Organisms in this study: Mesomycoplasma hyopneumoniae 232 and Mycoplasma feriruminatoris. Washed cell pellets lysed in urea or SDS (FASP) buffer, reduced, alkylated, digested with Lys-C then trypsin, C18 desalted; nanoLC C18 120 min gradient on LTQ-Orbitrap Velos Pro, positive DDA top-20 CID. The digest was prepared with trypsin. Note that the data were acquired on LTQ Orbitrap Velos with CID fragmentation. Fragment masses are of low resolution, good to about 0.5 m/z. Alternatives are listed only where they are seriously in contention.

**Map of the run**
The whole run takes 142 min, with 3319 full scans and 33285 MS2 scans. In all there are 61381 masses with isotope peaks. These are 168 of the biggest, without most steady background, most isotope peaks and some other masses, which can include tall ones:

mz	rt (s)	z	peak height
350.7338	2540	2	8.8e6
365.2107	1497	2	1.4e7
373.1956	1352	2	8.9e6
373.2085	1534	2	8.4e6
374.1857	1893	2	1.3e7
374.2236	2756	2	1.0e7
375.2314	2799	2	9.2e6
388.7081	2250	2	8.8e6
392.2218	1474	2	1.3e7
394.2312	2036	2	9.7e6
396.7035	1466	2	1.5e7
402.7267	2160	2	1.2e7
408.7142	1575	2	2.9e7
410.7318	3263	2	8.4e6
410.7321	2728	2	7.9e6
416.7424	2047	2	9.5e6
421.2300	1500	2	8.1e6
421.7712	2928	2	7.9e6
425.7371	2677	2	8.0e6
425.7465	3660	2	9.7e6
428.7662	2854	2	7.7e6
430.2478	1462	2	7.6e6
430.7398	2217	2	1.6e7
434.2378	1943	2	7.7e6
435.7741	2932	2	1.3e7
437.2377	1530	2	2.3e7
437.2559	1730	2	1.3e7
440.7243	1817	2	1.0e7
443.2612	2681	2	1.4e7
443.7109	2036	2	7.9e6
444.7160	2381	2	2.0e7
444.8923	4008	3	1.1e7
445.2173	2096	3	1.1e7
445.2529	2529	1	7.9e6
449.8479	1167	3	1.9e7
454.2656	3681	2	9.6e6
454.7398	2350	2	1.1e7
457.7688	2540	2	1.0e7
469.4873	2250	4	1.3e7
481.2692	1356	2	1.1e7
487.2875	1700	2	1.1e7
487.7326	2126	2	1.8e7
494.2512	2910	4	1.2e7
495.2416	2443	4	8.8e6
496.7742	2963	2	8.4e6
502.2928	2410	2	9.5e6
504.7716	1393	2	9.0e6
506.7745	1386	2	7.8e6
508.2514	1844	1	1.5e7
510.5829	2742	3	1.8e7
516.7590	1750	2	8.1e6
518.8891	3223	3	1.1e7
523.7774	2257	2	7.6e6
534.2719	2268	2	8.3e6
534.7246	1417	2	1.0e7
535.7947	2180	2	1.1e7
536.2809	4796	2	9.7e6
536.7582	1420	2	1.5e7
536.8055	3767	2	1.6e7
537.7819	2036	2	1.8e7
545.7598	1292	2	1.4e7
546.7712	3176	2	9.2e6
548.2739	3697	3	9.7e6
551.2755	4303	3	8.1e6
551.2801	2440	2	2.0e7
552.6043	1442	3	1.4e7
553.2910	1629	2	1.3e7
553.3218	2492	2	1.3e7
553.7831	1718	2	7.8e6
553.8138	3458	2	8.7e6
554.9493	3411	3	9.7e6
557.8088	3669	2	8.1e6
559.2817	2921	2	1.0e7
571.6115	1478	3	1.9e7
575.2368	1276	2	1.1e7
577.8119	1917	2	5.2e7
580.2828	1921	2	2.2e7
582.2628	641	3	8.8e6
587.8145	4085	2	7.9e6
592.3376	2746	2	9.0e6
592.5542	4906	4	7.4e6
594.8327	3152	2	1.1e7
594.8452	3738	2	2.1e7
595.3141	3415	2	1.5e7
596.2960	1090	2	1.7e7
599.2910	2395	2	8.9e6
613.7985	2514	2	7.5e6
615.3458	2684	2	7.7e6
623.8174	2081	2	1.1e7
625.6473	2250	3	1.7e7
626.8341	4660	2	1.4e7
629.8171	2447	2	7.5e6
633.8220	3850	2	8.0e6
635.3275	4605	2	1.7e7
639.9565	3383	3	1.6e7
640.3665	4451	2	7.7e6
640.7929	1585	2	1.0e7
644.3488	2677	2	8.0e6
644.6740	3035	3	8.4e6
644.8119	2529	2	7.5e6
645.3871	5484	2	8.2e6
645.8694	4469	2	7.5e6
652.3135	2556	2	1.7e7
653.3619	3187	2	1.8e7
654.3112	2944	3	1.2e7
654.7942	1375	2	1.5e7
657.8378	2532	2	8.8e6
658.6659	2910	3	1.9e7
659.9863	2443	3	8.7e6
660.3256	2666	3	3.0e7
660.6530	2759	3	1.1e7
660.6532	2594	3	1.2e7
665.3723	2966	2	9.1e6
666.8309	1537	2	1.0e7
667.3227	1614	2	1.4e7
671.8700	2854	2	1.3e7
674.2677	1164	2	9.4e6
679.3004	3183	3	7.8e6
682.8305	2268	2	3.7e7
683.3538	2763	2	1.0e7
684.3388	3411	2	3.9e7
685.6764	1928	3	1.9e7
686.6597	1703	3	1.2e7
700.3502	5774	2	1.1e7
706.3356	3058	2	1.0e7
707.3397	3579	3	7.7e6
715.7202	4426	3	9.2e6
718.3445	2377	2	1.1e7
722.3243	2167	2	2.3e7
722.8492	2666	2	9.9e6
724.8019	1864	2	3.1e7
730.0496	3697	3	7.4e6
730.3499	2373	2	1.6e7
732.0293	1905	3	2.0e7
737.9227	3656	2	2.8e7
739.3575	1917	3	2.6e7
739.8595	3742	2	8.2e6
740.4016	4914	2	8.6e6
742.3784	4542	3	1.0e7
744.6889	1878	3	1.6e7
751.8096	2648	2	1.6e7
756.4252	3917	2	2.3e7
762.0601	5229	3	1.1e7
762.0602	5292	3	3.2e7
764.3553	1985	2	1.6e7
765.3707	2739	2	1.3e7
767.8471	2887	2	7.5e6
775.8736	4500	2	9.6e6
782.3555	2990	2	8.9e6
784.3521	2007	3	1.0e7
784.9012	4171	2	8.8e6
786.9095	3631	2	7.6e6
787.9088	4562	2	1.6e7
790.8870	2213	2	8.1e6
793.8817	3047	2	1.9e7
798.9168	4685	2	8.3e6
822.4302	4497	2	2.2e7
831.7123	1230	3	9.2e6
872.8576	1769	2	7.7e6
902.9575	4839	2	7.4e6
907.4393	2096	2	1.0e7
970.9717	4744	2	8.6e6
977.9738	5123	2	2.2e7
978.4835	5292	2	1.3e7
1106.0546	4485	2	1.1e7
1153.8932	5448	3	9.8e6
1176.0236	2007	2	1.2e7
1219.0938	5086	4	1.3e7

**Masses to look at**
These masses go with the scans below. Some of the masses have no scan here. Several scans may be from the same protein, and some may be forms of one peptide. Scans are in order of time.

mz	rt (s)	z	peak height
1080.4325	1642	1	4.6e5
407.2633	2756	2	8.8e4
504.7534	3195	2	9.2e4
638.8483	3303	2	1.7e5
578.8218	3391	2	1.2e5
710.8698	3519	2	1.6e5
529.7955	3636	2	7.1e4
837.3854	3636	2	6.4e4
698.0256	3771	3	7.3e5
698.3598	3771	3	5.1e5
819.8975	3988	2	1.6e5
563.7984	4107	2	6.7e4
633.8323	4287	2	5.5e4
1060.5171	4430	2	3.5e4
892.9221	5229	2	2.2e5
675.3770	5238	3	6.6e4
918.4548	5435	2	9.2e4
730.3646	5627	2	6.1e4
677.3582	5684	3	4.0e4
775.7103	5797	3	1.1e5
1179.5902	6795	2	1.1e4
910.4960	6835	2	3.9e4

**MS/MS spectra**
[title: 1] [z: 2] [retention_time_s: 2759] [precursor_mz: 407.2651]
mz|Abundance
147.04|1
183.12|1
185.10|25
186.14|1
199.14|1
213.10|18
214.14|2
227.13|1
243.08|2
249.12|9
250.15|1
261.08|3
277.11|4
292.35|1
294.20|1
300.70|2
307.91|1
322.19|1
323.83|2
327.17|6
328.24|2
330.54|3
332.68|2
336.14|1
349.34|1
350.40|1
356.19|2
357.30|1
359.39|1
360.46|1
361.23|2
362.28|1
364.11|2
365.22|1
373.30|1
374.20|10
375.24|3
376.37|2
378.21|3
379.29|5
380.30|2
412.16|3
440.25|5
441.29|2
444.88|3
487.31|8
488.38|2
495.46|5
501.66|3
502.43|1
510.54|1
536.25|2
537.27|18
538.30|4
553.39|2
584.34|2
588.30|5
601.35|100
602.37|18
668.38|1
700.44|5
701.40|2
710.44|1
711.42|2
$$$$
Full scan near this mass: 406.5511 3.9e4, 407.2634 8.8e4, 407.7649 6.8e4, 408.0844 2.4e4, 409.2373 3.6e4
Proposed peptides:
  LVNIINK (0.99)
Peak annotations: y(2) (261.08), y(3) (374.20), y(4) (487.31), y(5) (601.35), y(6) (700.44), b(2) (213.10), b(3) (327.17), b(4) (440.25), b(5) (553.39), y(5)-NH3 (584.34), b(5)-NH3 (536.25), a(2) (185.10), y(3) isotope (375.24), b(4) isotope (441.29), y(4) isotope (488.38), y(5) isotope (602.37), y(6) isotope (701.40)

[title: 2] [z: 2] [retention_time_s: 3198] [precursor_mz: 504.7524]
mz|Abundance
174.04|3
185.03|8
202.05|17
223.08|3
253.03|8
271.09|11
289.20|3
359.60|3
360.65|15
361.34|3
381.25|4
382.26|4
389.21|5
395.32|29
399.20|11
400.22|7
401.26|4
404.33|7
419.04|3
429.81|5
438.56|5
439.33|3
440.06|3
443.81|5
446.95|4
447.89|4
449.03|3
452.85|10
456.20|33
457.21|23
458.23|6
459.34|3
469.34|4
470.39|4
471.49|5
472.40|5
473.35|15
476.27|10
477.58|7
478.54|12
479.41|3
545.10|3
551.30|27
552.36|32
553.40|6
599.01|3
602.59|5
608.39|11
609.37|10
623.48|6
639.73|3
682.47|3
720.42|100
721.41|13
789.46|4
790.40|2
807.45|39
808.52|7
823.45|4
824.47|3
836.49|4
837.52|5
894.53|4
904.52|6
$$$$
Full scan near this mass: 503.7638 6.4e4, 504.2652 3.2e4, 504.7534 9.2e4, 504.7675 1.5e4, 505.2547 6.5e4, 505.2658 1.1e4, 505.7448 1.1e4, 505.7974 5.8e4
Proposed peptides:
  NSSPFSLEK (0.99)
Peak annotations: y(3) (389.21), y(4) (476.27), y(6) (720.42), y(6)++ (360.65), y(7) (807.45), y(8) (894.53), b(2) (202.05), b(3) (289.20), y(7)-H2O (789.46), y(7)-H2O++ (395.32), b(2)-NH3 (185.03), b(3)-H2O (271.09), a(2) (174.04), y(6) isotope (721.41), y(7) isotope (808.52)

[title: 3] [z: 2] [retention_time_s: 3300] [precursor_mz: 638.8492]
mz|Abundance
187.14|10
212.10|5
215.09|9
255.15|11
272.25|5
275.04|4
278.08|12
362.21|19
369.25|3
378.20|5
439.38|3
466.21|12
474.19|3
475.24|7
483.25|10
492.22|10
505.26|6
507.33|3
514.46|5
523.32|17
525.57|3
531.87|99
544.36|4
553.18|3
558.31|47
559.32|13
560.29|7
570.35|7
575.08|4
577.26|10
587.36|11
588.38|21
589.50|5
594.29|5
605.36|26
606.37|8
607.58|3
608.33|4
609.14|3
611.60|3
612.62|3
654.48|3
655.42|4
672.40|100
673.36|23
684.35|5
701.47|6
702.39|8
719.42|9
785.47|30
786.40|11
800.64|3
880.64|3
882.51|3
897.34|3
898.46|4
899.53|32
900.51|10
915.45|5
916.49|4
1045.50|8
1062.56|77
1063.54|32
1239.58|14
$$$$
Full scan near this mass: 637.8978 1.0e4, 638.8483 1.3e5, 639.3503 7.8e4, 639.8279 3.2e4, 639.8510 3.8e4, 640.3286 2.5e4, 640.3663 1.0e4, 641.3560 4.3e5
Proposed peptides:
  TIYNINPVSQK (0.99)
Peak annotations: y(2) (275.04), y(3) (362.21), y(5) (558.31), y(6) (672.40), y(7) (785.47), y(8) (899.53), y(9) (1062.56), y(9)++ (531.87), b(2) (215.09), b(3) (378.20), b(4) (492.22), b(5) (605.36), b(6) (719.42), b(8) (915.45), y(6)-H2O (654.48), y(6)-NH3 (655.42), y(8)-NH3 (882.51), y(9)-NH3 (1045.50), b(4)-H2O (474.19), b(4)-NH3 (475.24), b(5)-H2O (587.36), b(6)-H2O (701.47), b(6)-NH3 (702.39), b(8)-NH3 (898.46), a(2) (187.14), y(10)++ or b(5)-NH3 (588.38), y(5) isotope (559.32), b(5) isotope (606.37), y(6) isotope (673.36), y(7) isotope (786.40), y(8) isotope (900.51), y(9) isotope (1063.54)

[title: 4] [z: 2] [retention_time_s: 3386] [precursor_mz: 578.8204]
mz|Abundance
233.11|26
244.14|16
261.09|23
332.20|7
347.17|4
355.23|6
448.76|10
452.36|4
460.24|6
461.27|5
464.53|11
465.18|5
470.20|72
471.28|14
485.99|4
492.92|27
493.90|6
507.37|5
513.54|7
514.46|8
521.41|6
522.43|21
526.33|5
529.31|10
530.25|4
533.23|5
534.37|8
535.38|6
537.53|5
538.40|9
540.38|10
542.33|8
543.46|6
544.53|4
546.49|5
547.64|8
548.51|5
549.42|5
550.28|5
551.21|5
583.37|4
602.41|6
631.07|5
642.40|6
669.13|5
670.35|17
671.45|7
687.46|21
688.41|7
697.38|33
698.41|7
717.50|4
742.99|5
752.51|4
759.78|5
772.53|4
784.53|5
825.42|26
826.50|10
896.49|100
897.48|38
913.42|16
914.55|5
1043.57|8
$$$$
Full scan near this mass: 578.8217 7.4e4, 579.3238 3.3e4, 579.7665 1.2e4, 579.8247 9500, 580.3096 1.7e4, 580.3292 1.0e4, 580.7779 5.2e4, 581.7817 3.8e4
Proposed peptides:
  IFAQNLPEPK (0.99)
Peak annotations: y(2) (244.14), y(4) (470.20), y(5) (583.37), y(6) (697.38), y(7) (825.42), y(8) (896.49), y(8)++ (448.76), y(9) (1043.57), y(9)++ (522.43), b(2) (261.09), b(3) (332.20), b(4) (460.24), b(6) (687.46), b(7) (784.53), b(8) (913.42), y(3)-H2O (355.23), b(6)-NH3 (670.35), a(2) (233.11), y(4) isotope (471.28), b(6)-NH3 isotope (671.45), b(6) isotope (688.41), y(6) isotope (698.41), y(7) isotope (826.50), y(8) isotope (897.48), b(8) isotope (914.55)

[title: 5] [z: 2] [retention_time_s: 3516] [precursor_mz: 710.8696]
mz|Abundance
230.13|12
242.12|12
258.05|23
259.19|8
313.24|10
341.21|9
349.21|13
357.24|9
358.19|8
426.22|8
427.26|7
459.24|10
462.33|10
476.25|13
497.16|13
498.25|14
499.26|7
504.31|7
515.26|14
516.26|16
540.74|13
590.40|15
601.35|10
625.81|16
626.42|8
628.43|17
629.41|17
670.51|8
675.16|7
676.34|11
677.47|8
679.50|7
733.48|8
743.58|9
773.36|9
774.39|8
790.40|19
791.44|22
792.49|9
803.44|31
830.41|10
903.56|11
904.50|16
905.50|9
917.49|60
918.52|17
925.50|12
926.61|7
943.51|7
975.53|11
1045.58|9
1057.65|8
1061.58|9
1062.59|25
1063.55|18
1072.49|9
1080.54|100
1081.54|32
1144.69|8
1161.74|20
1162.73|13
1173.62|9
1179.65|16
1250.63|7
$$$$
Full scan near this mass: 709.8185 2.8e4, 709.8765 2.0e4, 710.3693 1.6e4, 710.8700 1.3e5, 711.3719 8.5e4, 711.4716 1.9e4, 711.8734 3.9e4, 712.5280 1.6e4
Proposed peptides:
  GIAVYNDPELTTK (0.99)
Peak annotations: y(3) (349.21), y(4) (462.33), y(7) (803.44), y(8) (917.49), y(8)++ (459.24), y(9) (1080.54), y(9)++ (540.74), y(10) (1179.65), y(11) (1250.63), y(11)++ (625.81), b(3) (242.12), b(4) (341.21), b(5) (504.31), b(7) (733.48), b(8) (830.41), b(10) (1072.49), b(11) (1173.62), y(2)-H2O (230.13), b(6)-NH3 (601.35), a(4) (313.24), a(5) (476.25), y(10)++ or a(6) (590.40), y(8) isotope (918.52), y(9) isotope (1081.54)

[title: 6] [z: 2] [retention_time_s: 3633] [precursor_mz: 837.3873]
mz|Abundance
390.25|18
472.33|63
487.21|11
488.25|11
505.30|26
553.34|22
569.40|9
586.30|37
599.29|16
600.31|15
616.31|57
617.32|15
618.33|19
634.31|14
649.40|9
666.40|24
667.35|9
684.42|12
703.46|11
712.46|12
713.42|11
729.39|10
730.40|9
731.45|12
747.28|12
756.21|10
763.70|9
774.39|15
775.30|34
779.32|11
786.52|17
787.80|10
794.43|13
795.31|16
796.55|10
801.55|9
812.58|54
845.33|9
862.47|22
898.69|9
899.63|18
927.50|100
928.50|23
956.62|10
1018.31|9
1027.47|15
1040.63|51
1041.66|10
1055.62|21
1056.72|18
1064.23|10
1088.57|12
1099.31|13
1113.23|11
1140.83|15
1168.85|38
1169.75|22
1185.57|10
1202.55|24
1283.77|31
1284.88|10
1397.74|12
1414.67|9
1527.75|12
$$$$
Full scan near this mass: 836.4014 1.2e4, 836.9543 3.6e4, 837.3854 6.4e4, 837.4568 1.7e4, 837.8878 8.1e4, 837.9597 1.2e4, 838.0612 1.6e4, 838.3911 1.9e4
Proposed peptides:
  EFNNELDPENPDIK (0.99)
Peak annotations: y(4) (472.33), y(5) (586.30), y(7) (812.58), y(8) (927.50), y(9) (1040.63), y(11) (1283.77), y(12) (1397.74), b(4) (505.30), b(5) (634.31), b(6) (747.28), b(7) (862.47), b(9) (1088.57), b(10) (1202.55), b(12) (1414.67), b(13) (1527.75), y(5)-NH3 (569.40), b(4)-H2O (487.21), b(4)-NH3 (488.25), b(5)-H2O (616.31), b(6)-H2O (729.39), b(7)-NH3 (845.33), b(10)-NH3 (1185.57), y(8) isotope (928.50), y(9) isotope (1041.66), y(11) isotope (1284.88)

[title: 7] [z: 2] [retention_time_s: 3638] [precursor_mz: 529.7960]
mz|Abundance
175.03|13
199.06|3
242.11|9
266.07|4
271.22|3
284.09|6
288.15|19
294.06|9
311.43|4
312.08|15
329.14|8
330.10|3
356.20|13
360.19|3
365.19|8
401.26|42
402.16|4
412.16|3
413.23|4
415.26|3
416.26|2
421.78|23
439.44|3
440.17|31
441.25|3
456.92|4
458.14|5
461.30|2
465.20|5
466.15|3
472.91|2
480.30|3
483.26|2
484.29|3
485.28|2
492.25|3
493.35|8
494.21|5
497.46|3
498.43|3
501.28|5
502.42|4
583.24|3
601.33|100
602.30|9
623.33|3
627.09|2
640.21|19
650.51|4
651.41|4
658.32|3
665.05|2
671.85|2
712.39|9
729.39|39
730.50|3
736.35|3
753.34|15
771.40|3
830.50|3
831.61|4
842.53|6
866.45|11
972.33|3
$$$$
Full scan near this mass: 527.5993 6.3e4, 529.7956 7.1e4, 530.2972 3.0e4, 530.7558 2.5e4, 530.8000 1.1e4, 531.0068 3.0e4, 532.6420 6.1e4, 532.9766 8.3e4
Proposed peptides:
  ESIQAELIR (0.99)
Peak annotations: y(1) (175.03), y(2) (288.15), y(3) (401.26), y(5) (601.33), y(6) (729.39), y(6)++ (365.19), y(7) (842.53), y(7)++ (421.78), y(8)++ (465.20), b(4) (458.14), b(6) (658.32), b(7) (771.40), y(2)-NH3 (271.22), y(5)-H2O (583.24), y(6)-NH3 (712.39), y(6)-H2O++ (356.20), b(2)-H2O (199.06), b(3)-H2O (312.08), b(4)-H2O (440.17), b(6)-H2O (640.21), b(7)-H2O (753.34), b(8)-H2O (866.45), a(5) (501.28), y(3) isotope (402.16), y(5) isotope (602.30), y(6) isotope (730.50)

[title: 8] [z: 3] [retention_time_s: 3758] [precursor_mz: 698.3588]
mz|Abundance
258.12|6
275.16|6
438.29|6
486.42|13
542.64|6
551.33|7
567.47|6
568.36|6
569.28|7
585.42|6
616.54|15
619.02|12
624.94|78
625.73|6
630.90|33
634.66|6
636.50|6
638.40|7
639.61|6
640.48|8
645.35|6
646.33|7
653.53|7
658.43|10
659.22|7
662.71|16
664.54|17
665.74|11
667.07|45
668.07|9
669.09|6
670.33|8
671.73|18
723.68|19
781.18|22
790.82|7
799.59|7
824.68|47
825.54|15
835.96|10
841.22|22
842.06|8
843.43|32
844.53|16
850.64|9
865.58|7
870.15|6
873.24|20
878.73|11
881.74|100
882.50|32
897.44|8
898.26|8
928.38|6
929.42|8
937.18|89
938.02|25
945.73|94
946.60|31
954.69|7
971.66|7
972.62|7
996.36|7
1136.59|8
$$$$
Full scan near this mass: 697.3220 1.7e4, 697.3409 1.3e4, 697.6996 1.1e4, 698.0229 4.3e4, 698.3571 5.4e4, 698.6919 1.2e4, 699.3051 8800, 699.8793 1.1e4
Proposed peptides:
  TTQNSDITFIKPENLDQK at M+1 (0.90)
  TTQN[Deamidated]SDITFIKPENLDQK (0.05)
Deamidation and a 13C precursor both add about 1 Da.
Peak annotations, assuming the first: y(2) (275.16), y(7) (843.43), y(8) (971.66), y(11)++ (667.07), y(12)++ (723.68), y(13)++ (781.18), y(14)++ (824.68), y(15)++ (881.74), y(16)++ (945.73), y(16)+++ (630.90), y(17)+++ (664.54), y(2)-NH3 (258.12), y(10)++ or b(11)-H2O++ (616.54), y(7) isotope (844.53)

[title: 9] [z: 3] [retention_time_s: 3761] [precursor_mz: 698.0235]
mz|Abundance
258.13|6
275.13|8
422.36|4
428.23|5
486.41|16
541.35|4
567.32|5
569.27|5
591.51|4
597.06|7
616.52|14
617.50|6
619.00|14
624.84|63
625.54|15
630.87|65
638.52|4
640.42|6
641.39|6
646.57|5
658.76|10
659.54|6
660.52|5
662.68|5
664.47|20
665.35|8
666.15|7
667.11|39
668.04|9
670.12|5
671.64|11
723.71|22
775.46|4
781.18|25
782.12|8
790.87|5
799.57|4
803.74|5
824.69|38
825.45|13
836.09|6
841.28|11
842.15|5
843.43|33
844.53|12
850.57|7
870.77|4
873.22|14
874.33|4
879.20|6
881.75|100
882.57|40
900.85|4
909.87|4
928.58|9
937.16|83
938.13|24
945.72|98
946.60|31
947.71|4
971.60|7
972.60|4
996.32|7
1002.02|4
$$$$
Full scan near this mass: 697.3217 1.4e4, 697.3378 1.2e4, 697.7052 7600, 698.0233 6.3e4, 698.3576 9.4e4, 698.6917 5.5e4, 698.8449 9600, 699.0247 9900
Proposed peptides:
  TTQNSDITFIKPENLDQK (0.99)
Peak annotations: y(2) (275.13), y(7) (843.43), y(8) (971.60), y(11)++ (667.11), y(12)++ (723.71), y(13)++ (781.18), y(14)++ (824.69), y(15)++ (881.75), y(16)++ (945.72), y(16)+++ (630.87), y(17)+++ (664.47), b(11)++ (625.54), b(4)-NH3 (428.23), y(8)++ or y(4)-NH3 (486.41), y(10)++ or b(11)-H2O++ (616.52), y(7) isotope (844.53), y(8) isotope (972.60)

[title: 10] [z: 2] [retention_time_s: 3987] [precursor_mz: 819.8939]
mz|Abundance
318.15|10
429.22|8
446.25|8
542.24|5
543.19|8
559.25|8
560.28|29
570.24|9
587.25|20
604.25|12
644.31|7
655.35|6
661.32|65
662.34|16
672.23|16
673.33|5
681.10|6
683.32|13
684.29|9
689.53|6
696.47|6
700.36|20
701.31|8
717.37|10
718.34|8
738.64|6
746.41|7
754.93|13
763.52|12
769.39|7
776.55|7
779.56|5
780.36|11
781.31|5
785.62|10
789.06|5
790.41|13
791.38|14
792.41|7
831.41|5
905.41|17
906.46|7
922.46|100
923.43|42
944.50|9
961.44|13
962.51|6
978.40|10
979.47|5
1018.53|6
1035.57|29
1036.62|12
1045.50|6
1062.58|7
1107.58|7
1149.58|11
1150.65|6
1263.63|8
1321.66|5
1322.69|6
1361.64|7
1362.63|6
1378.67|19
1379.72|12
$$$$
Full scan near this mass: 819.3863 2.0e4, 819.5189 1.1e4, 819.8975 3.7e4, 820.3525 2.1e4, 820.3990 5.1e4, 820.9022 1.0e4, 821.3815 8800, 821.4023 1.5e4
Proposed peptides:
  IFDNNLNFTNQGNK (0.99)
Peak annotations: y(3) (318.15), y(4) (446.25), y(5) (560.28), y(6) (661.32), y(8) (922.46), y(9) (1035.57), y(10) (1149.58), y(11) (1263.63), y(13)++ (763.52), b(5) (604.25), b(6) (717.37), b(7) (831.41), b(8) (978.40), b(11) (1321.66), y(4)-NH3 (429.22), y(5)-H2O (542.24), y(5)-NH3 (543.19), y(6)-NH3 (644.31), y(7)-H2O (790.41), y(7)-NH3 (791.38), y(8)-NH3 (905.41), y(9)-NH3 (1018.53), b(5)-NH3 (587.25), b(6)-NH3 (700.36), b(8)-NH3 (961.44), b(9)-NH3 (1062.58), y(12) or b(12) (1378.67), y(6) isotope (662.34), b(6)-NH3 isotope (701.31), y(7)-NH3 isotope (792.41), y(8)-NH3 isotope (906.46), y(8) isotope (923.43), b(8)-NH3 isotope (962.51), b(8) isotope (979.47), y(9) isotope (1036.62), y(10) isotope (1150.65)

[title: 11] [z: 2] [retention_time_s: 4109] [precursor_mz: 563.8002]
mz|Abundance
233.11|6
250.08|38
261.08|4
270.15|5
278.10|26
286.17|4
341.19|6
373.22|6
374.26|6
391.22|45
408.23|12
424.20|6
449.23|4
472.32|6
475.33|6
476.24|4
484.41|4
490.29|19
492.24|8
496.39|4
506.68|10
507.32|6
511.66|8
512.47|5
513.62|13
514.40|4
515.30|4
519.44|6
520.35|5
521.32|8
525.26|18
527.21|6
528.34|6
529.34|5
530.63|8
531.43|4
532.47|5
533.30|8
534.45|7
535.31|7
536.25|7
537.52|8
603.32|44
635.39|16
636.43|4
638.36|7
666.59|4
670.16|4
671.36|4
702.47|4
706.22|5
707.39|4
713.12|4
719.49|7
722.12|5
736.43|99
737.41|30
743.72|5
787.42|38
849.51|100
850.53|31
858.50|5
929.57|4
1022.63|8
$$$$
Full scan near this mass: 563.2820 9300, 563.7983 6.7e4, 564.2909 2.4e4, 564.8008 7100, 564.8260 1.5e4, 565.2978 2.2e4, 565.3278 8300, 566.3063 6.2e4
Proposed peptides:
  NYITNINFK (0.99)
Peak annotations: y(3) (408.23), y(4) (521.32), y(5) (635.39), y(6) (736.43), y(7) (849.51), y(8)++ (506.68), b(2) (278.10), b(3) (391.22), b(4) (492.24), b(2)-NH3 (261.08), b(3)-H2O (373.22), b(4)-NH3 (475.33), b(6)-NH3 (702.47), a(2) (250.08), y(5) isotope (636.43), y(6) isotope (737.41), y(7) isotope (850.53)

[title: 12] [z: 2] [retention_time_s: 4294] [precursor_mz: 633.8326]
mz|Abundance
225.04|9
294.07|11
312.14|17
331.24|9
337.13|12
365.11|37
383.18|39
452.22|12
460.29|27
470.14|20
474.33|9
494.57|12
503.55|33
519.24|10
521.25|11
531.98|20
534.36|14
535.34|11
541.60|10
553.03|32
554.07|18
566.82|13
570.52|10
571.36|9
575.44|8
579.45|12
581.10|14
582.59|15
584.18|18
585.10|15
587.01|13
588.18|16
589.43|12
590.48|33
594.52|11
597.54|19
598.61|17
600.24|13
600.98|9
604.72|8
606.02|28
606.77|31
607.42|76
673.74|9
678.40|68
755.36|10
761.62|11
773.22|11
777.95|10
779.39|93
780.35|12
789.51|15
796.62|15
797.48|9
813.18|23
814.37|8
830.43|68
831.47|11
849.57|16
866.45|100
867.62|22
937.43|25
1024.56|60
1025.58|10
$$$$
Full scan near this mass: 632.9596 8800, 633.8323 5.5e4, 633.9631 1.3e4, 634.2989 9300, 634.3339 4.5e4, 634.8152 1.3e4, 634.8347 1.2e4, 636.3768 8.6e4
Proposed peptides:
  ELSASTAFELAK (0.99)
Peak annotations: y(3) (331.24), y(4) (460.29), y(5) (607.42), y(6) (678.40), y(7) (779.39), y(8) (866.45), y(9) (937.43), y(10) (1024.56), b(2)-H2O (225.04), b(3)-H2O (312.14), b(4)-H2O (383.18), b(5)-H2O (470.14), y(7) isotope (780.35), y(8) isotope (867.62), y(10) isotope (1025.58)

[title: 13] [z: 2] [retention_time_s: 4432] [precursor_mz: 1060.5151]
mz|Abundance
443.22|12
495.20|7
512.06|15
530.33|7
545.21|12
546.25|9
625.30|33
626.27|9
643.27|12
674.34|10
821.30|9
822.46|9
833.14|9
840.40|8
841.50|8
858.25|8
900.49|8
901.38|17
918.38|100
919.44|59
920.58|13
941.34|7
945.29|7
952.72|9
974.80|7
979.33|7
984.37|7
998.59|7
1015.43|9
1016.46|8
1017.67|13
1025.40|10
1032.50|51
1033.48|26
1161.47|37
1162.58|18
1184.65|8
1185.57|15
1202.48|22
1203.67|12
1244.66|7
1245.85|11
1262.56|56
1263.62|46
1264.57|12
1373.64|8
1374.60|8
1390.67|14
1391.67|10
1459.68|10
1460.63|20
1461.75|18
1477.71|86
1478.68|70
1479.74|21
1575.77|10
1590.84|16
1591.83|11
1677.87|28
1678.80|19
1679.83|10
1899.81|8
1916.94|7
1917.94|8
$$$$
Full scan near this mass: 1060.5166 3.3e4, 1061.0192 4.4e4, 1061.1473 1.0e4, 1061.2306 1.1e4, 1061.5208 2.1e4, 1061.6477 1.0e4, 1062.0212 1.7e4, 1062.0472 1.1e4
Proposed peptides:
  SQNLSISQTENPFENNLGK (0.99)
Peak annotations: y(5) (545.21), y(6) (674.34), y(7) (821.30), y(8) (918.38), y(9) (1032.50), y(10) (1161.47), y(11) (1262.56), y(12) (1390.67), y(13) (1477.71), y(14) (1590.84), y(15) (1677.87), b(4) (443.22), b(5) (530.33), b(6) (643.27), b(8) (858.25), b(11) (1202.48), b(14) (1575.77), b(17) (1916.94), y(8)-H2O (900.49), y(8)-NH3 (901.38), y(9)-NH3 (1015.43), y(11)-H2O (1244.66), y(12)-NH3 (1373.64), y(13)-H2O (1459.68), y(13)-NH3 (1460.63), b(5)-H2O (512.06), b(6)-H2O (625.30), b(8)-H2O (840.40), b(9)-H2O (941.34), b(11)-H2O (1184.65), b(11)-NH3 (1185.57), b(17)-NH3 (1899.81), y(8) isotope (919.44), y(9) isotope (1033.48), y(10) isotope (1162.58), b(11) isotope (1203.67), y(11) isotope (1263.62), y(12)-NH3 isotope (1374.60), y(12) isotope (1391.67), y(13)-NH3 isotope (1461.75), y(13) isotope (1478.68), y(14) isotope (1591.83), y(15) isotope (1678.80), b(17) isotope (1917.94)

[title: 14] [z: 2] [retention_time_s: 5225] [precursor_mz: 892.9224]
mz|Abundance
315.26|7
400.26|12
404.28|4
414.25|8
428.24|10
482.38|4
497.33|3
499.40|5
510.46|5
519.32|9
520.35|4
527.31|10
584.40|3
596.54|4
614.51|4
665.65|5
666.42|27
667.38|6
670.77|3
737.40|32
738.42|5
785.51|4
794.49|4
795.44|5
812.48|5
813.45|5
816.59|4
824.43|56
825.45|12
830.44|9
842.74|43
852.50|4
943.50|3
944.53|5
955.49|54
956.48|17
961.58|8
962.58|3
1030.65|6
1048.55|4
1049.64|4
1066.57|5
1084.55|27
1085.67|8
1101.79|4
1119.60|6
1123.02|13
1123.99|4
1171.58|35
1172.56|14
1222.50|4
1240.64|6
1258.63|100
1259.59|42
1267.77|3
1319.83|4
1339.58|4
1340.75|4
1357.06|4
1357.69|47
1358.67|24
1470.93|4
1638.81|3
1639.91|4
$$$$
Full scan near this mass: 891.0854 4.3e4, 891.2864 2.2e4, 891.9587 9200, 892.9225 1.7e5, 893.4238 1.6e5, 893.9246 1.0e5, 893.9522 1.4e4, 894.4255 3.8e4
Proposed peptides:
  ISNIVSSEMSAFDDAAK (0.99)
Peak annotations: y(4) (404.28), y(5) (519.32), y(6) (666.42), y(7) (737.40), y(8) (824.43), y(9) (955.49), y(10) (1084.55), y(11) (1171.58), y(12) (1258.63), y(13) (1357.69), b(3) (315.26), b(4) (428.24), b(5) (527.31), b(6) (614.51), b(8) (830.44), b(9) (961.58), b(10) (1048.55), b(11) (1119.60), b(16) (1638.81), y(10)-H2O (1066.57), y(12)-H2O (1240.64), y(13)-H2O (1339.58), b(5)-NH3 (510.46), b(6)-H2O (596.54), b(8)-H2O (812.48), b(9)-H2O (943.50), b(9)-NH3 (944.53), b(10)-H2O (1030.65), a(4) (400.26), a(5) (499.40), y(5) isotope (520.35), y(6) isotope (667.38), y(7) isotope (738.42), y(8) isotope (825.45), y(9) isotope (956.48), b(9) isotope (962.58), y(10) isotope (1085.67), y(11) isotope (1172.56), y(12) isotope (1259.59), y(13)-H2O isotope (1340.75), y(13) isotope (1358.67)

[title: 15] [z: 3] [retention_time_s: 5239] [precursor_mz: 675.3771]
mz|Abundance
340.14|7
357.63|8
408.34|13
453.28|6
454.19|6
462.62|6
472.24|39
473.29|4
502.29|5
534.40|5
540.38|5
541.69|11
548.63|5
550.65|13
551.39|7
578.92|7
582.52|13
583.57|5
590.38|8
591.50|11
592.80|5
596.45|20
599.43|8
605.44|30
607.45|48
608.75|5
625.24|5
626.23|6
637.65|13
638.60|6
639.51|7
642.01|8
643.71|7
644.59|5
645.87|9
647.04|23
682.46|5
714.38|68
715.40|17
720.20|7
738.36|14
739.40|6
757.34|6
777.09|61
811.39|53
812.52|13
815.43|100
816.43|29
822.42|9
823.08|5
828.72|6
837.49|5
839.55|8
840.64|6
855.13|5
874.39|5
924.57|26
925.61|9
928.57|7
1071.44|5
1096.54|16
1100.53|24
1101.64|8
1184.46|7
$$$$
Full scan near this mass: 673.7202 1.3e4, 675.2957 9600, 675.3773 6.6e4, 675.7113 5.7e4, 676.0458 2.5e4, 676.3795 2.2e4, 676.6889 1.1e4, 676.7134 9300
Proposed peptides:
  KTEIPLEIN[Deamidated]GITPDLEIK (0.90)
Peak annotations: y(4) (502.29), y(6) (714.38), y(6)++ (357.63), y(7) (815.43), y(7)++ (408.34), y(8) (928.57), y(10) (1100.53), y(10)++ (550.65), y(11)++ (607.45), y(14)++ (777.09), b(4) (472.24), b(6) (682.46), b(7) (811.39), b(8) (924.57), b(10) (1096.54), b(11)++ (605.44), b(11)-H2O++ (596.45), b(12)-H2O++ (647.04), b(4) isotope (473.29), y(6) isotope (715.40), b(7) isotope (812.52), y(7) isotope (816.43), b(8) isotope (925.61), y(10) isotope (1101.64)

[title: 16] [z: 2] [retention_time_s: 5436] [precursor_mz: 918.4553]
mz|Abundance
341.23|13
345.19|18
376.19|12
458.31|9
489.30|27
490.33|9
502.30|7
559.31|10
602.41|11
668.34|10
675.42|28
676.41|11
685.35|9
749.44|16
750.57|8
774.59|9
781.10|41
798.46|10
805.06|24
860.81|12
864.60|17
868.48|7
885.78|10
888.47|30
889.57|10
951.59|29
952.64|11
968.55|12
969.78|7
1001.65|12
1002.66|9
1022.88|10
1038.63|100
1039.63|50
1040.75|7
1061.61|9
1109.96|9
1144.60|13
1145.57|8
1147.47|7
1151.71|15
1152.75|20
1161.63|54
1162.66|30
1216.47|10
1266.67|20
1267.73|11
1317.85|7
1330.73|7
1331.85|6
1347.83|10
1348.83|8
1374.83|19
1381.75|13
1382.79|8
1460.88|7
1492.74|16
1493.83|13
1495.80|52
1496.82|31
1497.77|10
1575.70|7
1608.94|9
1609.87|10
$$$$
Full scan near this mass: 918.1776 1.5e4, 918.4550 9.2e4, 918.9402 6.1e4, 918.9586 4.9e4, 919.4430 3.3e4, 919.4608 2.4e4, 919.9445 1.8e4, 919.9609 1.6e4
Proposed peptides:
  NLINDDISSDFILDNK (0.99)
Peak annotations: y(3) (376.19), y(4) (489.30), y(5) (602.41), y(6) (749.44), y(7) (864.60), y(8) (951.59), y(9) (1038.63), y(10) (1151.71), y(11) (1266.67), y(12) (1381.75), y(13) (1495.80), y(14) (1608.94), y(14)++ (805.06), b(3) (341.23), b(6) (685.35), b(7) (798.46), b(12) (1347.83), b(13) (1460.88), b(14) (1575.70), b(6)-NH3 (668.34), b(8)-NH3 (868.48), b(12)-NH3 (1330.73), y(4) isotope (490.33), y(6) isotope (750.57), y(8) isotope (952.64), y(9) isotope (1039.63), y(11) isotope (1267.73), b(12)-NH3 isotope (1331.85), b(12) isotope (1348.83), y(12) isotope (1382.79), y(13) isotope (1496.82), y(14) isotope (1609.87)

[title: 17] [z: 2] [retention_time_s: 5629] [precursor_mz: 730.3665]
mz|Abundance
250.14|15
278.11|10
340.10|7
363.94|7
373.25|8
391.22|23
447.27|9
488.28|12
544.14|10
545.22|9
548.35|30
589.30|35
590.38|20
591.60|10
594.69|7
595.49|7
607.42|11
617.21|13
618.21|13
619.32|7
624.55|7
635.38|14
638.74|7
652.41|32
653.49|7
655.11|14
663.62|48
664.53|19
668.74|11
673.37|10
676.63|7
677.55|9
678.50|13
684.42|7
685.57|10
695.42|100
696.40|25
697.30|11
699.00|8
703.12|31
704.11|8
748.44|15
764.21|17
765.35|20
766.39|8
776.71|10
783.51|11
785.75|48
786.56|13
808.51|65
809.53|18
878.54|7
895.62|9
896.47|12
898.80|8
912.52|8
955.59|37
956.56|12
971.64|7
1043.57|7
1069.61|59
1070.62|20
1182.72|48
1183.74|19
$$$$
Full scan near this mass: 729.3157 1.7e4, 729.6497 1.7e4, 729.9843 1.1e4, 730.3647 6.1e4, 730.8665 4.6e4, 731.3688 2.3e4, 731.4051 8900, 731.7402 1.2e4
Proposed peptides:
  NYLNFIFTNEGK (0.99)
Peak annotations: y(4) (447.27), y(5) (548.35), y(6) (695.42), y(7) (808.51), y(8) (955.59), y(9) (1069.61), y(10) (1182.72), y(11)++ (673.37), b(2) (278.11), b(3) (391.22), b(5) (652.41), b(6) (765.35), b(7) (912.52), b(3)-H2O (373.25), b(4)-NH3 (488.28), b(5)-NH3 (635.38), b(6)-NH3 (748.44), a(2) (250.14), b(5) isotope (653.49), y(6) isotope (696.40), b(6) isotope (766.39), y(7) isotope (809.53), y(8) isotope (956.56), y(9) isotope (1070.62), y(10) isotope (1183.74)

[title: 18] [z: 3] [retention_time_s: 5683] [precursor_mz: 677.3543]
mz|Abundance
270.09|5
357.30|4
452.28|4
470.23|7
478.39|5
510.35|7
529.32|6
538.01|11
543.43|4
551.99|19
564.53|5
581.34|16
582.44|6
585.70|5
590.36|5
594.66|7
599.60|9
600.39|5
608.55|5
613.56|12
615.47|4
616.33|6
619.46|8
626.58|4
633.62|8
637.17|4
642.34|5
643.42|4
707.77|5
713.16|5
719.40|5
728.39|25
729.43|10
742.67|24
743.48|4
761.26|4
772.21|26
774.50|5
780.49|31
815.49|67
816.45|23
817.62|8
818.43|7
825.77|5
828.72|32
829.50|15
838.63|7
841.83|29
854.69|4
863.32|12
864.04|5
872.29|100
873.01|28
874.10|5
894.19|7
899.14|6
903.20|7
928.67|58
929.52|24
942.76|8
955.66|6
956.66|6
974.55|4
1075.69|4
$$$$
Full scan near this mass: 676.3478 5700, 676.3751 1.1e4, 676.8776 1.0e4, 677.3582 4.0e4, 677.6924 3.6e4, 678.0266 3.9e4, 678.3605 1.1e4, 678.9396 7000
Proposed peptides:
  SSISIKPQNFLSFAEFSK (0.90)
Peak annotations: y(4) (510.35), y(5) (581.34), y(6) (728.39), y(7) (815.49), y(9) (1075.69), y(13)++ (772.21), y(14)++ (828.72), y(15)++ (872.29), b(6) (616.33), b(9) (955.66), b(9)++ (478.39), b(10)++ (551.99), b(11)++ (608.55), b(16)++ (899.14), b(17)++ (942.76), y(15)-H2O++ (863.32), b(11)-H2O++ or b(6)-NH3 (599.60), y(8) or y(16)++ (928.67), y(5) isotope (582.44), y(6) isotope (729.43), y(7) isotope (816.45)

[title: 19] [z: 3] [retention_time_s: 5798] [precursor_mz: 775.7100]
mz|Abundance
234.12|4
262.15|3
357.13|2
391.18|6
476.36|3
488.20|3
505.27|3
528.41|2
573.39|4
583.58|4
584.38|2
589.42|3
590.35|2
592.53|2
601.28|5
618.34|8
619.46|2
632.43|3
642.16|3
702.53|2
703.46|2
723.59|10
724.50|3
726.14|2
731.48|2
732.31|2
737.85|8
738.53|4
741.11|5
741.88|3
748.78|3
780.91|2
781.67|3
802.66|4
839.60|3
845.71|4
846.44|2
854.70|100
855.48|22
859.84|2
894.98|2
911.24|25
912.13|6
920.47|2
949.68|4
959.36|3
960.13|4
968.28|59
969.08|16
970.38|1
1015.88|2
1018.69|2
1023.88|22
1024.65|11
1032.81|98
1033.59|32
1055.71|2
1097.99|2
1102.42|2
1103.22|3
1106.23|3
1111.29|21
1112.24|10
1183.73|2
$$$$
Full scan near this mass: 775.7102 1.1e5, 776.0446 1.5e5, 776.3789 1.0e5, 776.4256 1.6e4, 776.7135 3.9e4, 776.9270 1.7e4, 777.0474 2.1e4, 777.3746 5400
Proposed peptides:
  NFENLFDYVQSEHLINTNK (0.99)
Peak annotations: y(4) (476.36), y(5) (589.42), y(7) (839.60), y(9) (1055.71), y(9)++ (528.41), y(10)++ (592.53), y(12)++ (723.59), y(14)++ (854.70), y(15)++ (911.24), y(17)++ (1032.81), y(18)++ (1106.23), y(18)+++ (737.85), b(2) (262.15), b(3) (391.18), b(4) (505.27), b(5) (618.34), b(4)-NH3 (488.20), b(5)-NH3 (601.28), a(2) (234.12), y(16)++ or y(8) (968.28), b(5) isotope (619.46)

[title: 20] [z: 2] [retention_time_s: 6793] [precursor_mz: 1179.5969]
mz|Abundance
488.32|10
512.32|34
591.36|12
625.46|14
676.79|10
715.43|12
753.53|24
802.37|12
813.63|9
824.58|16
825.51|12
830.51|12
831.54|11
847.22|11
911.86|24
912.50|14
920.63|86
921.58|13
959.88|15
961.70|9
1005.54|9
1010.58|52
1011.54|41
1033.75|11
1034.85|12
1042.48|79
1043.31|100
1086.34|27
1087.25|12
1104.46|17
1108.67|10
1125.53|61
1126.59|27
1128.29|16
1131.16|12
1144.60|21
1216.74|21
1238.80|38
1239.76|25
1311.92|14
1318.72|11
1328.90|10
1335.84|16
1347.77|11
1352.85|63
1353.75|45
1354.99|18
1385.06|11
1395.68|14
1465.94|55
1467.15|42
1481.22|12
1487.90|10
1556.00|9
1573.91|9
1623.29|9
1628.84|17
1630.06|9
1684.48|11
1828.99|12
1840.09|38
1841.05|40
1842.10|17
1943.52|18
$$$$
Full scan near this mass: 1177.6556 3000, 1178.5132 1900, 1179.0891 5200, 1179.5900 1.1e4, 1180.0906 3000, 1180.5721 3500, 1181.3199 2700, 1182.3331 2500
Proposed peptides:
  WSPFPNYLNLDWAQIGPNPK at M+1 (0.99)
Peak annotations: y(5) (512.32), y(6) (625.46), y(7) (753.53), y(8) (824.58), y(9) (1010.58), y(10) (1125.53), y(11) (1238.80), y(12) (1352.85), y(13) (1465.94), y(14) (1628.84), y(16) (1840.09), y(16)++ (920.63), y(18)++ (1042.48), y(19)++ (1086.34), b(8) (1005.54), b(11) (1347.77), y(10)-NH3 (1108.67), y(12)-NH3 (1335.84), b(15)-NH3 (1828.99), y(9) isotope (1011.54), y(10) isotope (1126.59), y(11) isotope (1239.76), y(12) isotope (1353.75), y(16) isotope (1841.05)

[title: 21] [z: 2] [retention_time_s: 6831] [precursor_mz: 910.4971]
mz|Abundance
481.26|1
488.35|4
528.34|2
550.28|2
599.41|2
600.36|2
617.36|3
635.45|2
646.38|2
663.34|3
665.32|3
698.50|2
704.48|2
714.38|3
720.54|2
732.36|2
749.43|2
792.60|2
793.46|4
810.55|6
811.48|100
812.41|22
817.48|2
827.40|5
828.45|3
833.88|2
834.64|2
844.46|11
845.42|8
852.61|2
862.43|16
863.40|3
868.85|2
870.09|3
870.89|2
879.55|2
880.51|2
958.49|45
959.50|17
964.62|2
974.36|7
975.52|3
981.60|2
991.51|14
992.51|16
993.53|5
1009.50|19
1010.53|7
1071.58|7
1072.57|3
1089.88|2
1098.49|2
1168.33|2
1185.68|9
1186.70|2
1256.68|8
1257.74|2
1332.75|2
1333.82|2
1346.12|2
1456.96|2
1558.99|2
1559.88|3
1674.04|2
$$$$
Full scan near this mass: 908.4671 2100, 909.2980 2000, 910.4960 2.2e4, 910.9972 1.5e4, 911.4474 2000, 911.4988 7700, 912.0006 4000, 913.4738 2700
Proposed peptides:
  SLYSLANLFPPELIDK (0.99)
Peak annotations: y(4) (488.35), y(6) (714.38), y(7) (811.48), y(8) (958.49), y(9) (1071.58), y(10) (1185.68), y(11) (1256.68), y(14)++ (810.55), b(7) (749.43), b(8) (862.43), b(9) (1009.50), y(7)-H2O (793.46), b(7)-NH3 (732.36), b(8)-H2O (844.46), b(9)-H2O (991.51), b(9)-NH3 (992.51), y(7) isotope (812.41), b(8) isotope (863.40), y(8) isotope (959.50), b(9)-NH3 isotope (993.53), b(9) isotope (1010.53), y(9) isotope (1072.57), y(10) isotope (1186.70), y(11) isotope (1257.74)

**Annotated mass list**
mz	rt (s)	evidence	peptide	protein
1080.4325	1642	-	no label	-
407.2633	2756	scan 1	LVNIINK	mhp108
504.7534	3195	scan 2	NSSPFSLEK	mhp108
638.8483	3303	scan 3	TIYNINPVSQK	mhp108
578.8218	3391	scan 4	IFAQNLPEPK	mhp108
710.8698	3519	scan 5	GIAVYNDPELTTK	mhp108
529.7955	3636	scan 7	ESIQAELIR	mhp108
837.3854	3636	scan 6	EFNNELDPENPDIK	mhp108
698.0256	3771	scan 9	TTQNSDITFIKPENLDQK	mhp108
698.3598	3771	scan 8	TTQNSDITFIKPENLDQK at M+1	mhp108
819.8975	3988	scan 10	IFDNNLNFTNQGNK	mhp108
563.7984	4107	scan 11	NYITNINFK	mhp108
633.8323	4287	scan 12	ELSASTAFELAK	mhp108
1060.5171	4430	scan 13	SQNLSISQTENPFENNLGK	mhp108
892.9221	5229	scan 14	ISNIVSSEMSAFDDAAK	mhp108
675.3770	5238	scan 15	KTEIPLEIN[Deamidated]GITPDLEIK	mhp108
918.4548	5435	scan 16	NLINDDISSDFILDNK	mhp108
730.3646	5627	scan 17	NYLNFIFTNEGK	mhp108
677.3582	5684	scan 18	SSISIKPQNFLSFAEFSK	mhp108
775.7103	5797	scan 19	NFENLFDYVQSEHLINTNK	mhp108
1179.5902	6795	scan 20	WSPFPNYLNLDWAQIGPNPK at M+1	mhp108
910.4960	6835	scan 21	SLYSLANLFPPELIDK	mhp108

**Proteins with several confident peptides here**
- Scans 1, 2, 3, 4, 5, 6, 7, 8, 9, 10, 11, 12, 13, 14, 15, 16, 17, 18, 19, 20 and 21: 20 peptides of Uncharacterized protein (mhp108, Q601U3, Mesomycoplasma hyopneumoniae). These scans cover residues 53-71, 84-95, 177-194, 247-290, 309-317, 341-359, 362-370, 429-438, 458-464, 467-480, 551-566, 592-608, 754-771, 809-824, 872-880, 926-956 and 979-991 of its 1010 residues.